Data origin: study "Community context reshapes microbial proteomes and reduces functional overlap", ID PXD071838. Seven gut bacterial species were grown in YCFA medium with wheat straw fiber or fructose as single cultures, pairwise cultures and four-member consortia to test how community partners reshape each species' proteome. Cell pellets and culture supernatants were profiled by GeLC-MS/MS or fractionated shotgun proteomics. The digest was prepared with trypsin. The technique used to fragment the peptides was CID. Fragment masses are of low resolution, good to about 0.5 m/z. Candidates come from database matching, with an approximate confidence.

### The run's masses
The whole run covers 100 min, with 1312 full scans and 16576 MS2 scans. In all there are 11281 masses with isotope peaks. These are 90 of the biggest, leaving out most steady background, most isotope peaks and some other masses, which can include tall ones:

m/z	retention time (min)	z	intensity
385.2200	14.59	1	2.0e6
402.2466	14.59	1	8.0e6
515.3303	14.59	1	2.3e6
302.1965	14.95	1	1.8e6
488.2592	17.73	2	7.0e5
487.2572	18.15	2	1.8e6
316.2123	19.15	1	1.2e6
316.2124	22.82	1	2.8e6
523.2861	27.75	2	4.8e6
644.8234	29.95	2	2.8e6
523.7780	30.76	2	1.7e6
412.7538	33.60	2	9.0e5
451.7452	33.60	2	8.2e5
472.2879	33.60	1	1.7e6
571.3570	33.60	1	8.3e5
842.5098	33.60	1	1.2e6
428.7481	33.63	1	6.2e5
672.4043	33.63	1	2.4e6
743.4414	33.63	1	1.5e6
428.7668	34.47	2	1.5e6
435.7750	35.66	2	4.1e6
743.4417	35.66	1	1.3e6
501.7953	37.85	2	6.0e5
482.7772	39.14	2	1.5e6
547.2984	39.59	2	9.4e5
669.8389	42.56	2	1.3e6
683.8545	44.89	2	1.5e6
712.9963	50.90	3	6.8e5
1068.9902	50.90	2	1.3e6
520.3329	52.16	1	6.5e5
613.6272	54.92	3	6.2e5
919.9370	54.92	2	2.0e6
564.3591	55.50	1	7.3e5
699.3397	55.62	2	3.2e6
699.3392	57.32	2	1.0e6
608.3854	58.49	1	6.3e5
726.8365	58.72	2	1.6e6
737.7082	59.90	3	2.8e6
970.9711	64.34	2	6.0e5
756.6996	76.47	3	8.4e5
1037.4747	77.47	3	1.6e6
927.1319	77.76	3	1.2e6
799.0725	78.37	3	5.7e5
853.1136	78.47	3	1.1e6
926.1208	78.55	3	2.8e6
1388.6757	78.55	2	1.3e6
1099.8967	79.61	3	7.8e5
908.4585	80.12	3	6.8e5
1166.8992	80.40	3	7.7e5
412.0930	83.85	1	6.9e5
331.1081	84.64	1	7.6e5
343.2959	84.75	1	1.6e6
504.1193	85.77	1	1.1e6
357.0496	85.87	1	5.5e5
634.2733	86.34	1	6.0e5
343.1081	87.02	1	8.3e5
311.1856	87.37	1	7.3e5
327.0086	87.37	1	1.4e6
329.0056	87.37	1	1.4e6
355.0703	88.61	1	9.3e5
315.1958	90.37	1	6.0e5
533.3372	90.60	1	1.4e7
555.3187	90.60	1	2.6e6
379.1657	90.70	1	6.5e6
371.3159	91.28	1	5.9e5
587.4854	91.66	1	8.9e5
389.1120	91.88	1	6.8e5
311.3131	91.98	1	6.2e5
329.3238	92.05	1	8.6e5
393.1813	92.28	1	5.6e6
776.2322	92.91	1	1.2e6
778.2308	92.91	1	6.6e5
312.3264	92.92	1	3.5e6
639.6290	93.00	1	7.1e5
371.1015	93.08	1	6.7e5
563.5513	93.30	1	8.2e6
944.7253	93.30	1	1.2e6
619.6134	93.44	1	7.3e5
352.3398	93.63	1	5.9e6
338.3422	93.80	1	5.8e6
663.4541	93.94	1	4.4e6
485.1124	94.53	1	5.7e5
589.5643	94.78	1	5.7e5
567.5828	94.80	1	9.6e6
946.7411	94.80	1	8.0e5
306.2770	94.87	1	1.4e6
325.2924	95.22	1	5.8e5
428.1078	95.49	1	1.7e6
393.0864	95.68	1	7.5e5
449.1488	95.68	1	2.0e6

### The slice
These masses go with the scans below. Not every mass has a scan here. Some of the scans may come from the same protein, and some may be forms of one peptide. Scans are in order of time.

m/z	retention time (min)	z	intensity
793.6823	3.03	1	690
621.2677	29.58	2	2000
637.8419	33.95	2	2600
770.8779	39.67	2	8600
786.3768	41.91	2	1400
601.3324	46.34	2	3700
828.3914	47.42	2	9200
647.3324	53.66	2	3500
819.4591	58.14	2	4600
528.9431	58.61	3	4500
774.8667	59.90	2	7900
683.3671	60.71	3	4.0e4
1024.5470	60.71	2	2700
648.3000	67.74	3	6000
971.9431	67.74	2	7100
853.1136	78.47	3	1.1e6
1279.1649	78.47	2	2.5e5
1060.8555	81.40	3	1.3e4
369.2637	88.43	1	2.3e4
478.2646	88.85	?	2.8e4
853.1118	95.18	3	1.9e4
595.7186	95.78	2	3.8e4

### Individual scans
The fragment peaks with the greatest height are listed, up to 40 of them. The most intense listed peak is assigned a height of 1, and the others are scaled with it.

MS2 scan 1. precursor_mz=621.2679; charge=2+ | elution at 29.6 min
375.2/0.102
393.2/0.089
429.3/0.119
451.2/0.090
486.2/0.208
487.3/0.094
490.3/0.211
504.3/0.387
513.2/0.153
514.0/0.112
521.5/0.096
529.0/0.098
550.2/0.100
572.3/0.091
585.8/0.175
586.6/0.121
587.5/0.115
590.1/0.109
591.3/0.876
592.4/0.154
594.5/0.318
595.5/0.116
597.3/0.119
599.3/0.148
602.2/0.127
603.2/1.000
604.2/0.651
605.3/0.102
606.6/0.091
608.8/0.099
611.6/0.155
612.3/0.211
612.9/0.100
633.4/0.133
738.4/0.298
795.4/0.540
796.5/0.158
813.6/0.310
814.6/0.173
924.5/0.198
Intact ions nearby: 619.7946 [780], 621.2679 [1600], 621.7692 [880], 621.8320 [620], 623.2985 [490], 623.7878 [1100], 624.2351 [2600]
Possible peptides:
1) ESTEGFTDEAR (0.99)
Source protein: Exopolysaccharide biosynthesis polyprenyl glycosylphosphotransferase (SAMN02745229_02926, A0A1M6AA00, Butyrivibrio fibrisolvens)
Assignments:
375.2: y3 +EAR
490.3: y4 +D
591.3: y5 +T
738.4: y6 +F
795.4: y7 +G
924.5: y8 +E
504.3: b5
429.3: b4-H2O
486.2: b5-H2O
612.3: precursor-H2O++
592.4: y5 iso1
796.5: y7 iso1

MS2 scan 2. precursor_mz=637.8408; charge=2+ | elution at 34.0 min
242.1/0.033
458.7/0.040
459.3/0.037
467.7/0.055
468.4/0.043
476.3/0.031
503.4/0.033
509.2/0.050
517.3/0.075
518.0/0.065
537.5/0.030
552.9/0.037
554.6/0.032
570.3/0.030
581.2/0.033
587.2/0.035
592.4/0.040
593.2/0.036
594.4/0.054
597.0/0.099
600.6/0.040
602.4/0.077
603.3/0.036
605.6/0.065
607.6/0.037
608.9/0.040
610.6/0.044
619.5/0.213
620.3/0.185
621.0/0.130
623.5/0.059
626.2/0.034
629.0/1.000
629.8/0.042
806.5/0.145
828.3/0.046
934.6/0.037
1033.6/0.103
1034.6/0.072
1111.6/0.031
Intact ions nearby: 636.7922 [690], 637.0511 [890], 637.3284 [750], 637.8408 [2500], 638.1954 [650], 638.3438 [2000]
Possible peptides:
1) QIVQGM[+15.9949]VDGAIK (0.90)
Source protein: Raffinose/stachyose/melibiose transport system permease protein (SAMN02745229_01875, A0A1M5Z0R8, Butyrivibrio fibrisolvens)
Assignments:
503.4: y5
602.4: y6 +V
806.5: y8 +GM[+15.9949]
934.6: y9 +Q
467.7: y9++
1033.6: y10 +V
517.3: y10++
509.2: b5-NH3
1111.6: b11-NH3
629.0: precursor-H2O++
603.3: y6 iso1
1034.6: y10 iso1

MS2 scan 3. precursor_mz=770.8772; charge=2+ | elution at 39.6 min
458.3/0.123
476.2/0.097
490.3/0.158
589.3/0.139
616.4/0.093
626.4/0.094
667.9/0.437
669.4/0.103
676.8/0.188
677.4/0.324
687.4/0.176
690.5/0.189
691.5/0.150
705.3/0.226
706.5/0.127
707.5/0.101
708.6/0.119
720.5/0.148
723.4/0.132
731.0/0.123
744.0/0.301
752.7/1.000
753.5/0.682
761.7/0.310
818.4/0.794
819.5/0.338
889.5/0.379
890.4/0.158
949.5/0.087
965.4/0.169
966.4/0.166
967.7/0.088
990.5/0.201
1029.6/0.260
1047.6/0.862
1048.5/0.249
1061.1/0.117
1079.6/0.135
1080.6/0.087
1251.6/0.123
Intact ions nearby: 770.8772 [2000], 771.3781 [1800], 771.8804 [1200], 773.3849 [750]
Possible peptides:
1) TSTGFGTAGATVEDVK (0.99)
Source protein: Deoxyribose-phosphate aldolase (deoC, A0A1M6EIL4, Butyrivibrio fibrisolvens)
Assignments:
490.3: y4
589.3: y5 +V
690.5: y6 +T
818.4: y8 +GA
889.5: y9 +A
990.5: y10 +T
1047.6: y11 +G
1251.6: y13 +GF
626.4: y13++
676.8: y14++ +T
720.5: y15++ +S
723.4: b8
476.2: b5-H2O
705.3: b8-H2O
761.7: precursor-H2O++
706.5: b8-H2O iso1
819.5: y8 iso1
890.4: y9 iso1
1048.5: y11 iso1

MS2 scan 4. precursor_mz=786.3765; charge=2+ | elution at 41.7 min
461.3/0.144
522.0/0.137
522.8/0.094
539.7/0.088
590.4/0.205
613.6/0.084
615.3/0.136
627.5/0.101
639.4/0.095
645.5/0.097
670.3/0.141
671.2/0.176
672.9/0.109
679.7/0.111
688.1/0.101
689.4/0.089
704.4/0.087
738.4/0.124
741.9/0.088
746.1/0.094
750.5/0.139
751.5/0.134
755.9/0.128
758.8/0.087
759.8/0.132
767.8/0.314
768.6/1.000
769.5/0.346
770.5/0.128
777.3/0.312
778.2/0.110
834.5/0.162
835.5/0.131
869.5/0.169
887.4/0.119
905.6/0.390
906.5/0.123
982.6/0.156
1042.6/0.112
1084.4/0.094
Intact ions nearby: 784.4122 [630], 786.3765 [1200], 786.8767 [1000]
Possible peptides:
1) TIEDAHAMIEAGASR (0.99)
Source protein: Deoxyribose-phosphate aldolase (deoC, A0A1M6EIL4, Butyrivibrio fibrisolvens)
Assignments:
461.3: y5
590.4: y6 +E
834.5: y8 +MI
905.6: y9 +A
1042.6: y10 +H
522.0: y10++
738.4: b7
869.5: b8 +M
982.6: b9 +I
639.4: a6
777.3: precursor-H2O++
906.5: y9 iso1

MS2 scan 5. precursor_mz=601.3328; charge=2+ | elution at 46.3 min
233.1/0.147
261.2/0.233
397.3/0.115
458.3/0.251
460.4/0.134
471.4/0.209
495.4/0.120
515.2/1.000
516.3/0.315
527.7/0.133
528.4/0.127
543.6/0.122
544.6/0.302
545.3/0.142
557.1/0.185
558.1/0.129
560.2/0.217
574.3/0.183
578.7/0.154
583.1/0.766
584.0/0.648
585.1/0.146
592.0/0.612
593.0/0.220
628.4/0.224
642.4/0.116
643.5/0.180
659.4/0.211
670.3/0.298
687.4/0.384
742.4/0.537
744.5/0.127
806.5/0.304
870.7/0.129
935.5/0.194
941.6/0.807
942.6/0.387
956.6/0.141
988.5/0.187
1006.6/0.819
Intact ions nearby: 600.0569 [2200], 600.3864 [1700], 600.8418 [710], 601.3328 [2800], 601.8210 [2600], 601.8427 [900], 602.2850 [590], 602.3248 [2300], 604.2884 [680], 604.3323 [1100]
Possible peptides:
1) LFAQNIGPDVK (0.99)
Source protein: Deoxyribose-phosphate aldolase (deoC, A0A1M6EIL4, Butyrivibrio fibrisolvens)
Assignments:
458.3: y4
515.2: y5 +G
628.4: y6 +I
742.4: y7 +N
941.6: y9 +AQ
471.4: y9++
261.2: b2 +LF
460.4: b4 +AQ
574.3: b5 +N
687.4: b6 +I
744.5: b7 +G
956.6: b9 +PD
670.3: b6-NH3
233.1: a2
659.4: a6
592.0: precursor-H2O++
516.3: y5 iso1
942.6: y9 iso1

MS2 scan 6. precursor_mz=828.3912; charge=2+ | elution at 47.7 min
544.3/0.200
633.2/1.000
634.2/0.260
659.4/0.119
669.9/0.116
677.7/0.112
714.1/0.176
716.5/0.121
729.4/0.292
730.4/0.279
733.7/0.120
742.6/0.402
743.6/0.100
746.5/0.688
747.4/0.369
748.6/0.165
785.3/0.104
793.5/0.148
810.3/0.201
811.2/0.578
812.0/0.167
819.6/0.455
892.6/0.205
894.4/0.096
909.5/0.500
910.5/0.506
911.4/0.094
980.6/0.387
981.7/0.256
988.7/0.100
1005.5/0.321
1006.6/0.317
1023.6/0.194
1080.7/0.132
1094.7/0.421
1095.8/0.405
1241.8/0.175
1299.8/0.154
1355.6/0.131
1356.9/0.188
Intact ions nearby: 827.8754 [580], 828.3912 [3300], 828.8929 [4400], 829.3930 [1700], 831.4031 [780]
Possible peptides:
1) ATGAGGFNAYLGTNDAR (0.99)
Source protein: Probable butyrate kinase (buk, A0A1M5ZRY7, Butyrivibrio fibrisolvens)
Assignments:
633.2: y6
746.5: y7 +L
909.5: y8 +Y
980.6: y9 +A
1094.7: y10 +N
1241.8: y11 +F
1355.6: y13 +GG
714.1: y14++ +A
742.6: y15++ +G
910.5: b10
1023.6: b11 +L
1080.7: b12 +G
544.3: b7-H2O
659.4: b8-NH3
1005.5: b11-H2O
729.4: b9-H2O or y7-NH3
892.6: b10-H2O or y8-NH3
819.6: precursor-H2O++
634.2: y6 iso1
911.4: b10 iso1
981.7: y9 iso1

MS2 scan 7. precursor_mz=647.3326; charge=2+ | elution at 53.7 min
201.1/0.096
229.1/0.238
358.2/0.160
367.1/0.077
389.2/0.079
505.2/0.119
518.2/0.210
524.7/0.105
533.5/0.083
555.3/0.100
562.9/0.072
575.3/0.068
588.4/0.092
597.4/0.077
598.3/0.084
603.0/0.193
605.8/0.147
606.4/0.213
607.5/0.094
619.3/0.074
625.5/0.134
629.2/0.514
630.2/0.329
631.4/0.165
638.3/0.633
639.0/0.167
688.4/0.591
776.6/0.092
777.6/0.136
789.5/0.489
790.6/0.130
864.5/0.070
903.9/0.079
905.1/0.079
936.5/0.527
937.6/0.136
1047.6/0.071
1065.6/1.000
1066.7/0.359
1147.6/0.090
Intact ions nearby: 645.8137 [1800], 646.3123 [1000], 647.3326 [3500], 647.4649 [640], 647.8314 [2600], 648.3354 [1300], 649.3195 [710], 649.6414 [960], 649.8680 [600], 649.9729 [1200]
Possible peptides:
1) VEEFTGLEIEK (0.99)
Source protein: Uncharacterized conserved protein YloU, alkaline shock protein (Asp23) family (SAMN02745229_02238, A0A1M5ZFP0, Butyrivibrio fibrisolvens)
Assignments:
389.2: y3 +IEK
518.2: y4 +E
631.4: y5 +L
688.4: y6 +G
789.5: y7 +T
936.5: y8 +F
1065.6: y9 +E
533.5: y9++
229.1: b2 +VE
358.2: b3 +E
505.2: b4 +F
606.4: b5 +T
1147.6: b10
1047.6: y9-H2O
201.1: a2
638.3: precursor-H2O++
607.5: b5 iso1
790.6: y7 iso1
937.6: y8 iso1
1066.7: y9 iso1

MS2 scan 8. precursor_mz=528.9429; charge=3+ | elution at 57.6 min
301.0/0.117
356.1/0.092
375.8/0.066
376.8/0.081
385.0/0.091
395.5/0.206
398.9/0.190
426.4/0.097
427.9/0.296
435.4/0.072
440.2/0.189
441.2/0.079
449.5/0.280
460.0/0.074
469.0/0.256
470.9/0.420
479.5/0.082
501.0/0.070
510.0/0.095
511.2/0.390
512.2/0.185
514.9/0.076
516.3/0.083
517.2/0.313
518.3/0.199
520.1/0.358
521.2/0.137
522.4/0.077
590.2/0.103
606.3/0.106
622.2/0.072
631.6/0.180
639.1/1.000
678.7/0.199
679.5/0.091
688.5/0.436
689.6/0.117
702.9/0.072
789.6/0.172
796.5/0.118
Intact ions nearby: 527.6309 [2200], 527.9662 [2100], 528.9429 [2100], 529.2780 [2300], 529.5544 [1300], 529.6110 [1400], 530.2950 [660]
Relative to scan 7, the neutral mass is about 291.16 Da heavier. Recurring here: scan 7's y5, y6 and y7. Shifted by that mass: scan 7's b4 to 796.5 (b6 here).
Possible peptides:
1) YKVEEFTGLEIEK (0.99)
Source protein: Uncharacterized conserved protein YloU, alkaline shock protein (Asp23) family (SAMN02745229_02238, A0A1M5ZFP0, Butyrivibrio fibrisolvens)
Assignments:
631.6: y5
688.5: y6 +G
789.6: y7 +T
395.5: y7++
796.5: b6
398.9: b6++
449.5: b7++ +T
460.0: y8-H2O++
469.0: y8++ or b8-H2O++
689.6: y6 iso1

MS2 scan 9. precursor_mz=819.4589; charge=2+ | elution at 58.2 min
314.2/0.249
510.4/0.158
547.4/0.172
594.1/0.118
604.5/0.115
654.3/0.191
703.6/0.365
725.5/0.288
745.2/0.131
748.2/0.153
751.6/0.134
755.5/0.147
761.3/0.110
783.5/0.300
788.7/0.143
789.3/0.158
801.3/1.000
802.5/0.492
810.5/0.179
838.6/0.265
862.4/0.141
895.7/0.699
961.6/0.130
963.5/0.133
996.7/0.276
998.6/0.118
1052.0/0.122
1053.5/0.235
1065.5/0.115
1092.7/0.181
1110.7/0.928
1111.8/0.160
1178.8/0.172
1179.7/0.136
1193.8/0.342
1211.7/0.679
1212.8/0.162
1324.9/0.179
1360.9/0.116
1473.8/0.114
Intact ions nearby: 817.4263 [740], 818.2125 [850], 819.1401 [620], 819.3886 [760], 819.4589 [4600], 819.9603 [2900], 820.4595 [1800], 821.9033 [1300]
Possible peptides:
1) TLVITGGTGSFGSTVLK (0.99)
Source protein: UDP-glucose 4-epimerase (SAMN02745229_03786, A0A1M6ET66, Butyrivibrio fibrisolvens)
Assignments:
547.4: y5
604.5: y6 +G
751.6: y7 +F
838.6: y8 +S
895.7: y9 +G
996.7: y10 +T
1110.7: y12 +GG
1211.7: y13 +T
1324.9: y14 +I
314.2: b3 +TLV
1178.8: b13
1092.7: y12-H2O
703.6: y15-H2O++
510.4: b5-H2O
725.5: b8-H2O
1360.9: b15-H2O
810.5: precursor-H2O++
1111.8: y12 iso1
1179.7: b13 iso1
1212.8: y13 iso1

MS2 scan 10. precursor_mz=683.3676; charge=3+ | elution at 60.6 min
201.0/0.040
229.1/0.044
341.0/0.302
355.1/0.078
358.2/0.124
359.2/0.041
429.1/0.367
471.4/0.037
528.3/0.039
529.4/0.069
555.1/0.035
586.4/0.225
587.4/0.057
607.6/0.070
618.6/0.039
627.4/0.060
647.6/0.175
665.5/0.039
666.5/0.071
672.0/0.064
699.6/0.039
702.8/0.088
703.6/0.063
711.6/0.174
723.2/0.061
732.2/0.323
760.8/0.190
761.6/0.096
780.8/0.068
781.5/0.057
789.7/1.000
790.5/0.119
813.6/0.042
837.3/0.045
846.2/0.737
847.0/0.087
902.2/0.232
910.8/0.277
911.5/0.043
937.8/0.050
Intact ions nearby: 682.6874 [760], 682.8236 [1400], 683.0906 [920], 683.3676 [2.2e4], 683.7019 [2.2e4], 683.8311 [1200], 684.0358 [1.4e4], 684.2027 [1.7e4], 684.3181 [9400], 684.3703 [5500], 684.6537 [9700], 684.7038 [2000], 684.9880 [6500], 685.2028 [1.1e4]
Possible peptides:
1) DLEIGVQGQHASNLGGILAR (0.99)
Source protein: Probable butyrate kinase (buk, A0A1M5ZRY7, Butyrivibrio fibrisolvens)
Assignments:
529.4: y5
586.4: y6 +G
699.6: y7 +L
813.6: y8 +N
555.1: y11++ +HAS
647.6: y13++ +GQ
711.6: y14++ +Q
789.7: y16++ +GV
846.2: y17++ +I
910.8: y18++ +E
358.2: b3 +DLE
471.4: b4 +I
528.3: b5 +G
627.4: b6 +V
732.2: b14++
902.2: b18++
937.8: b19++ +A
201.0: a2
702.8: y14-H2O++ or y14-NH3++
760.8: y15++ or b15++
587.4: y6 iso1

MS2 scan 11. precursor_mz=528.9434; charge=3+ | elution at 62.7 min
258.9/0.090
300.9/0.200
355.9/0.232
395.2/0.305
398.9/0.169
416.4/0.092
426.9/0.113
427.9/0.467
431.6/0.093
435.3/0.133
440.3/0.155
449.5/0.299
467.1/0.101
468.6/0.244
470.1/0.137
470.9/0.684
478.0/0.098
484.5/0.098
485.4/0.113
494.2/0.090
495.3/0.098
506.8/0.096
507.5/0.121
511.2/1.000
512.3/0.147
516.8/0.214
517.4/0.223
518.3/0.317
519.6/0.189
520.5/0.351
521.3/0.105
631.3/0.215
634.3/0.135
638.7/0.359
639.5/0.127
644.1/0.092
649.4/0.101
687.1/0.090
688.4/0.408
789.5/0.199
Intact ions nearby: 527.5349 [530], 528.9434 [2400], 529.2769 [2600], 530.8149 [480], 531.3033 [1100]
The same precursor as scan 8, but 5 min later. Recurring here: that scan's b6++, b7++, y6, y7 and y7++.
Possible peptides:
1) YKVEEFTGLEIEK (0.99)
Source protein: Uncharacterized conserved protein YloU, alkaline shock protein (Asp23) family (SAMN02745229_02238, A0A1M5ZFP0, Butyrivibrio fibrisolvens)
Assignments:
518.3: y4
688.4: y6 +GL
789.5: y7 +T
395.2: y7++
649.4: b5
398.9: b6++ +F
449.5: b7++ +T
478.0: b8++ +G
440.3: b7-H2O++
631.3: y5 or b5-H2O

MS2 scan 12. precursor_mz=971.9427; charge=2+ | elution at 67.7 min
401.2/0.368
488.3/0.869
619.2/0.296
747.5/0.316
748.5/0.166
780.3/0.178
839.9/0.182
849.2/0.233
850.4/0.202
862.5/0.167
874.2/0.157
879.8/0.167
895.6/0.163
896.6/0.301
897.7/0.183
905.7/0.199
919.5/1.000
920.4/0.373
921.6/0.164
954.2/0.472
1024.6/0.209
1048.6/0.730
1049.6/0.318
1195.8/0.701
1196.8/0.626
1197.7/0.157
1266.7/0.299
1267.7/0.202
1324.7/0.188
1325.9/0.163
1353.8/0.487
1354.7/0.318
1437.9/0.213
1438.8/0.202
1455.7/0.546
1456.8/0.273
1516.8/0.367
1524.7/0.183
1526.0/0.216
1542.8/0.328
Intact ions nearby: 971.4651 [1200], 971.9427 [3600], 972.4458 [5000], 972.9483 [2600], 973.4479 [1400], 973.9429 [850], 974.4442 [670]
Possible peptides:
1) IVDVYSAFEGDGAMSPER (0.99)
Source protein: Probable butyrate kinase (buk, A0A1M5ZRY7, Butyrivibrio fibrisolvens)
Assignments:
401.2: y3 +PER
488.3: y4 +S
619.2: y5 +M
747.5: y7 +GA
862.5: y8 +D
919.5: y9 +G
1048.6: y10 +E
1195.8: y11 +F
1266.7: y12 +A
1353.8: y13 +S
1516.8: y14 +Y
748.5: b7
895.6: b8 +F
1024.6: b9 +E
1324.7: b13
1455.7: b14 +M
1542.8: b15 +S
1437.9: b14-H2O
1524.7: b15-H2O
920.4: y9 iso1
1049.6: y10 iso1
1196.8: y11 iso1
1267.7: y12 iso1
1354.7: y13 iso1
1438.8: b14-H2O iso1
1456.8: b14 iso1

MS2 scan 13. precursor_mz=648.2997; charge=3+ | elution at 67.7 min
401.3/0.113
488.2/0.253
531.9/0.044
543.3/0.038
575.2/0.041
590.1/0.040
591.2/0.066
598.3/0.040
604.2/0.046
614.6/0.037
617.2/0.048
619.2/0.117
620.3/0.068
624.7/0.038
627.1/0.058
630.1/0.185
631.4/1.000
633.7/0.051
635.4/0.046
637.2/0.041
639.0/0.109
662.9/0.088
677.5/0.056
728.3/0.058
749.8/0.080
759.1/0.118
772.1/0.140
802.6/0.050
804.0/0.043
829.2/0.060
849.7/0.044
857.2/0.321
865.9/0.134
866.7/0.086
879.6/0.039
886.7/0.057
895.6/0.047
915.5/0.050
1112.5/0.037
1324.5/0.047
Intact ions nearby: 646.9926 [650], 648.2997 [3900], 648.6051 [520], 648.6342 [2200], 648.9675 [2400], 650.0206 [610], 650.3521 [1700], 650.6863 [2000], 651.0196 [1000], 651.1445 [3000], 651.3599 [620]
Same neutral mass as scan 12, in a different charge state and at about the same time. Recurring here: scan 12's b8, b13, y3, y4 and y5.
Possible peptides:
1) IVDVYSAFEGDGAMSPER (0.99)
Source protein: Probable butyrate kinase (buk, A0A1M5ZRY7, Butyrivibrio fibrisolvens)
Assignments:
401.3: y3 +PER
488.2: y4 +S
619.2: y5 +M
598.3: y11++
633.7: y12++ +A
759.1: y14++ +YS
865.9: y16++ +DV
915.5: y17++ +V
895.6: b8
1324.5: b13
662.9: b13++
728.3: b14++ +M
772.1: b15++ +S
749.8: y14-H2O++
857.2: y16-H2O++

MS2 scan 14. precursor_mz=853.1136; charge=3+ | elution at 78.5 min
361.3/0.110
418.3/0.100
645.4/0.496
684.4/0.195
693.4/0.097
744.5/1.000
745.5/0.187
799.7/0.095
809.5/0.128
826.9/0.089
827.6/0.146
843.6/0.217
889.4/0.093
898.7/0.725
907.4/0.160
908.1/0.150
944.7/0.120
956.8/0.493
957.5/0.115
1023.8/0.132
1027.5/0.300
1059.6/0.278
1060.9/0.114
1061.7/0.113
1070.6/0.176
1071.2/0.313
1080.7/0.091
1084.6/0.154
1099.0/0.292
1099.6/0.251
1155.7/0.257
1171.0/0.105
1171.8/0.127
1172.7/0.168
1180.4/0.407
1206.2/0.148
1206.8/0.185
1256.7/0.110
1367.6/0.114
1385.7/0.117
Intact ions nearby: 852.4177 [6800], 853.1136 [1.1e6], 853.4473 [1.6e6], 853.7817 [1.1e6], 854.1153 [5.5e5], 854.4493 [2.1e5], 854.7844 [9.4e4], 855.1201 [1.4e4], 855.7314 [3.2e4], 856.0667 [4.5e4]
Possible peptides:
1) VVEALDSIEAGATEIDTVVNIGDVK (0.99)
Source protein: Deoxyribose-phosphate aldolase (deoC, A0A1M6EIL4, Butyrivibrio fibrisolvens)
Assignments:
361.3: y3 +DVK
418.3: y4 +G
645.4: y6 +NI
744.5: y7 +V
843.6: y8 +V
944.7: y9 +T
1059.6: y10 +D
1172.7: y11 +I
1023.8: y20++
1180.4: y23++ +EAL
827.6: b8
1027.5: b10 +EA
1084.6: b11 +G
1155.7: b12 +A
1256.7: b13 +T
1385.7: b14 +E
907.4: b18++
1070.6: b21++ +VNI
1099.0: b22++ +G
1206.2: b24++ +DV
809.5: b8-H2O
684.4: b14-H2O++
898.7: b18-H2O++
956.8: b9 or b19++
745.5: y7 iso1

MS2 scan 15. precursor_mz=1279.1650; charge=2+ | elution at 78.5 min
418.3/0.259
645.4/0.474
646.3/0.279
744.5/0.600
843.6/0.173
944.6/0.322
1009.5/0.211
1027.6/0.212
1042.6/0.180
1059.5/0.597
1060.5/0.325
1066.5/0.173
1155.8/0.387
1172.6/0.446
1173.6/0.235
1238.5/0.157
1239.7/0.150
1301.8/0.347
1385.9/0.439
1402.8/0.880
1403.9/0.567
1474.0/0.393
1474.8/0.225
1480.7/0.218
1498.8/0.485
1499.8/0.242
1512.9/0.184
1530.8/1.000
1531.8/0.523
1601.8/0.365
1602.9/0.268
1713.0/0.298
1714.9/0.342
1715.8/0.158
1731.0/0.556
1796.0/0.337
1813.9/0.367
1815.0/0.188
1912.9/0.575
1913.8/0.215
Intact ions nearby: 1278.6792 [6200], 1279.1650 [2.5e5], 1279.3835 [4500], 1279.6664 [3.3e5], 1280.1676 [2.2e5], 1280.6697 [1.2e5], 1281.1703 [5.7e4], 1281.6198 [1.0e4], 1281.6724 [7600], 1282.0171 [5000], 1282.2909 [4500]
Same neutral mass as scan 14, in a different charge state and at about the same time. The peaks in common include scan 14's b14, y4, y6, y7, y8, y9, y10 and y11.
Possible peptides:
1) VVEALDSIEAGATEIDTVVNIGDVK (0.99)
Source protein: Deoxyribose-phosphate aldolase (deoC, A0A1M6EIL4, Butyrivibrio fibrisolvens)
Assignments:
418.3: y4
645.4: y6 +NI
744.5: y7 +V
843.6: y8 +V
944.6: y9 +T
1059.5: y10 +D
1172.6: y11 +I
1301.8: y12 +E
1402.8: y13 +T
1474.0: y14 +A
1530.8: y15 +G
1601.8: y16 +A
1731.0: y17 +E
1027.6: b10
1155.8: b12 +GA
1385.9: b14 +TE
1498.8: b15 +I
1714.9: b17 +DT
1813.9: b18 +V
1912.9: b19 +V
1042.6: y10-NH3
1512.9: y15-H2O
1713.0: y17-H2O
1009.5: b10-H2O
1066.5: b11-H2O
1238.5: b13-H2O
1480.7: b15-H2O
1796.0: b18-H2O
1060.5: y10 iso1
1173.6: y11 iso1
1403.9: y13 iso1
1474.8: y14 iso1
1499.8: b15 iso1
1531.8: y15 iso1
1602.9: y16 iso1
1715.8: b17 iso1
1815.0: b18 iso1
1913.8: b19 iso1

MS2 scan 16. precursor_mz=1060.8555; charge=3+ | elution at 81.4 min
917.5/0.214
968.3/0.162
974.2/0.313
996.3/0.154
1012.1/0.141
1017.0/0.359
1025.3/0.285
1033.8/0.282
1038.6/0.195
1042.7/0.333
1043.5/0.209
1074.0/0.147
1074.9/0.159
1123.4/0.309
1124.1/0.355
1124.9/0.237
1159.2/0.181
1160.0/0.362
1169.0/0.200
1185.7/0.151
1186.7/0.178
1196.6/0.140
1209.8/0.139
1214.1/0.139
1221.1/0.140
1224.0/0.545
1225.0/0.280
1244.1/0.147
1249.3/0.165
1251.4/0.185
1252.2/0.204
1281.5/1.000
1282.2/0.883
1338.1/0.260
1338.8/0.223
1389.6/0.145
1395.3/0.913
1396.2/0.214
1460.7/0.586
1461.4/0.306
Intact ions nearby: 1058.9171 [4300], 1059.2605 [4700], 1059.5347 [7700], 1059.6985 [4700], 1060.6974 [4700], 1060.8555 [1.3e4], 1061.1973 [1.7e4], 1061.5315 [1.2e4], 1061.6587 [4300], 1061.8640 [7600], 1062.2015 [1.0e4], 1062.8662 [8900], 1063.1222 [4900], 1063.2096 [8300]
Possible peptides:
1) FLMNLDEAVDLVAFAFEHAEPGDLFIQ[+0.9840]K (0.20)
2) FLMN[+0.9840]LDEAVDLVAFAFEHAEPGDLFIQK (0.10)
3) anything else (0.70)
Source protein: UDP-glucose 4-epimerase (SAMN02745229_03786, A0A1M6ET66, Butyrivibrio fibrisolvens), if the peptide is right
Assignments, taking the likeliest candidate:
1017.0: y18++
1074.9: y19++ +D
1124.1: y20++ +V
1160.0: y21++ +A
1224.0: y22++ +E
1281.5: y23++ +D
1338.1: y24++ +L
1395.3: y25++ +N
1460.7: y26++ +M
974.2: y26+++
1012.1: y27+++ +L

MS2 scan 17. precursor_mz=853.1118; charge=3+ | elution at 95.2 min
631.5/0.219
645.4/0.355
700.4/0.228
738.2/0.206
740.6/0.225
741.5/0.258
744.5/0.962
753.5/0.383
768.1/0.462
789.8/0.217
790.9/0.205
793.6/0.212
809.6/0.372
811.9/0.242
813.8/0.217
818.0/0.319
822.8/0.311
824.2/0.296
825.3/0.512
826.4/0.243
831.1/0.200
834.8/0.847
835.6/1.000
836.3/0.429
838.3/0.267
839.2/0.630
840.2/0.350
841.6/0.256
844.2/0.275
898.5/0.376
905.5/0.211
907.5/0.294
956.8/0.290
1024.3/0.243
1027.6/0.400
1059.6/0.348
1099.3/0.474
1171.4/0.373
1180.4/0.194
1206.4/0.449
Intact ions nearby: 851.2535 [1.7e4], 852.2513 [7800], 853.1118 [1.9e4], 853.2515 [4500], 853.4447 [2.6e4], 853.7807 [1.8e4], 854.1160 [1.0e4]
Same neutral mass as scan 15, in a different charge state, but 17 min later. Recurring here: scan 15's b10, y6, y7 and y10.
Possible peptides:
1) VVEALDSIEAGATEIDTVVNIGDVK (0.90)
Source protein: Deoxyribose-phosphate aldolase (deoC, A0A1M6EIL4, Butyrivibrio fibrisolvens)
Assignments:
645.4: y6
744.5: y7 +V
1059.6: y10 +DTV
1180.4: y23++
1027.6: b10
907.5: b18++
1099.3: b22++
1206.4: b24++ +DV
898.5: b18-H2O++

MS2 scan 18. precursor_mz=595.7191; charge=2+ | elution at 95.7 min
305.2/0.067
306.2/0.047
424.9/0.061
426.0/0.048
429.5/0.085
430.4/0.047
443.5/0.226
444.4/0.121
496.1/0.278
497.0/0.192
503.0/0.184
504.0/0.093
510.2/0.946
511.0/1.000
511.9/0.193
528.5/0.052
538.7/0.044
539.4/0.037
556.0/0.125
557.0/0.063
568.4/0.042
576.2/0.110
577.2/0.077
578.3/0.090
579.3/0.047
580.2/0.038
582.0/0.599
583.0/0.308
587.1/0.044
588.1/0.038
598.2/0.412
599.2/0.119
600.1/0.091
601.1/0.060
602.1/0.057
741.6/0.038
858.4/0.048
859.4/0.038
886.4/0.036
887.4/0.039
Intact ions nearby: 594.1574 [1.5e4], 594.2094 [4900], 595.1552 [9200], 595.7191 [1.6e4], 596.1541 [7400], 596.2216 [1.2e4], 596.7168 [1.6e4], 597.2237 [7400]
Possible peptides: no confident match

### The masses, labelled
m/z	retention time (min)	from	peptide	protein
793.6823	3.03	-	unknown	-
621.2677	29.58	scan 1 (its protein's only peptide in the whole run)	ESTEGFTDEAR	Exopolysaccharide biosynthesis polyprenyl glycosylphosphotransferase (A0A1M6AA00) (rests on one peptide)
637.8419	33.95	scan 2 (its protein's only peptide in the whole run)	QIVQGM[+15.9949]VDGAIK	Raffinose/stachyose/melibiose transport system permease protein (A0A1M5Z0R8) (rests on one peptide)
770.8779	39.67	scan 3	TSTGFGTAGATVEDVK	deoC
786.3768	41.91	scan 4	TIEDAHAMIEAGASR	deoC
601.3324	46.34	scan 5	LFAQNIGPDVK	deoC
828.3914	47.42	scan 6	ATGAGGFNAYLGTNDAR	buk
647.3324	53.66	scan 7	VEEFTGLEIEK	Uncharacterized conserved protein YloU, alkaline shock protein (Asp23) family (A0A1M5ZFP0)
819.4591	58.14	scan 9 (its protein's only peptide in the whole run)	TLVITGGTGSFGSTVLK	UDP-glucose 4-epimerase (A0A1M6ET66) (rests on one peptide)
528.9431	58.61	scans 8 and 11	YKVEEFTGLEIEK	Uncharacterized conserved protein YloU, alkaline shock protein (Asp23) family (A0A1M5ZFP0)
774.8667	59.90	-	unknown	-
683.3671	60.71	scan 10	DLEIGVQGQHASNLGGILAR	buk
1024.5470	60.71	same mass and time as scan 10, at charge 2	DLEIGVQGQHASNLGGILAR	buk
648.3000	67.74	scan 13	IVDVYSAFEGDGAMSPER	buk
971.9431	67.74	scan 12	IVDVYSAFEGDGAMSPER	buk
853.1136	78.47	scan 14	VVEALDSIEAGATEIDTVVNIGDVK	deoC
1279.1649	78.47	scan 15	VVEALDSIEAGATEIDTVVNIGDVK	deoC
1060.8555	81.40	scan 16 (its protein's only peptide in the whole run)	FLMNLDEAVDLVAFAFEHAEPGDLFIQ[+0.9840]K (only a guess)	UDP-glucose 4-epimerase (A0A1M6ET66), if the peptide is right (rests on one peptide)
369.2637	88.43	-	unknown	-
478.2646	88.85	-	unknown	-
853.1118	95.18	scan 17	VVEALDSIEAGATEIDTVVNIGDVK	deoC
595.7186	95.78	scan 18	unknown	-

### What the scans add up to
- Scans 3, 4, 5, 14, 15 and 17: 4 peptides of Deoxyribose-phosphate aldolase (deoC, A0A1M6EIL4, Butyrivibrio fibrisolvens). These scans cover residues 76-100, 154-180 and 189-203 of its 219 residues.
- Scans 6, 10, 12 and 13: 3 peptides of Probable butyrate kinase (buk, A0A1M5ZRY7, Butyrivibrio fibrisolvens). These scans cover residues 96-115, 198-215 and 242-258 of its 355 residues.
- Scans 7, 8 and 11: 2 peptides of Uncharacterized conserved protein YloU, alkaline shock protein (Asp23) family (SAMN02745229_02238, A0A1M5ZFP0, Butyrivibrio fibrisolvens). These scans cover residues 96-108 of its 120 residues.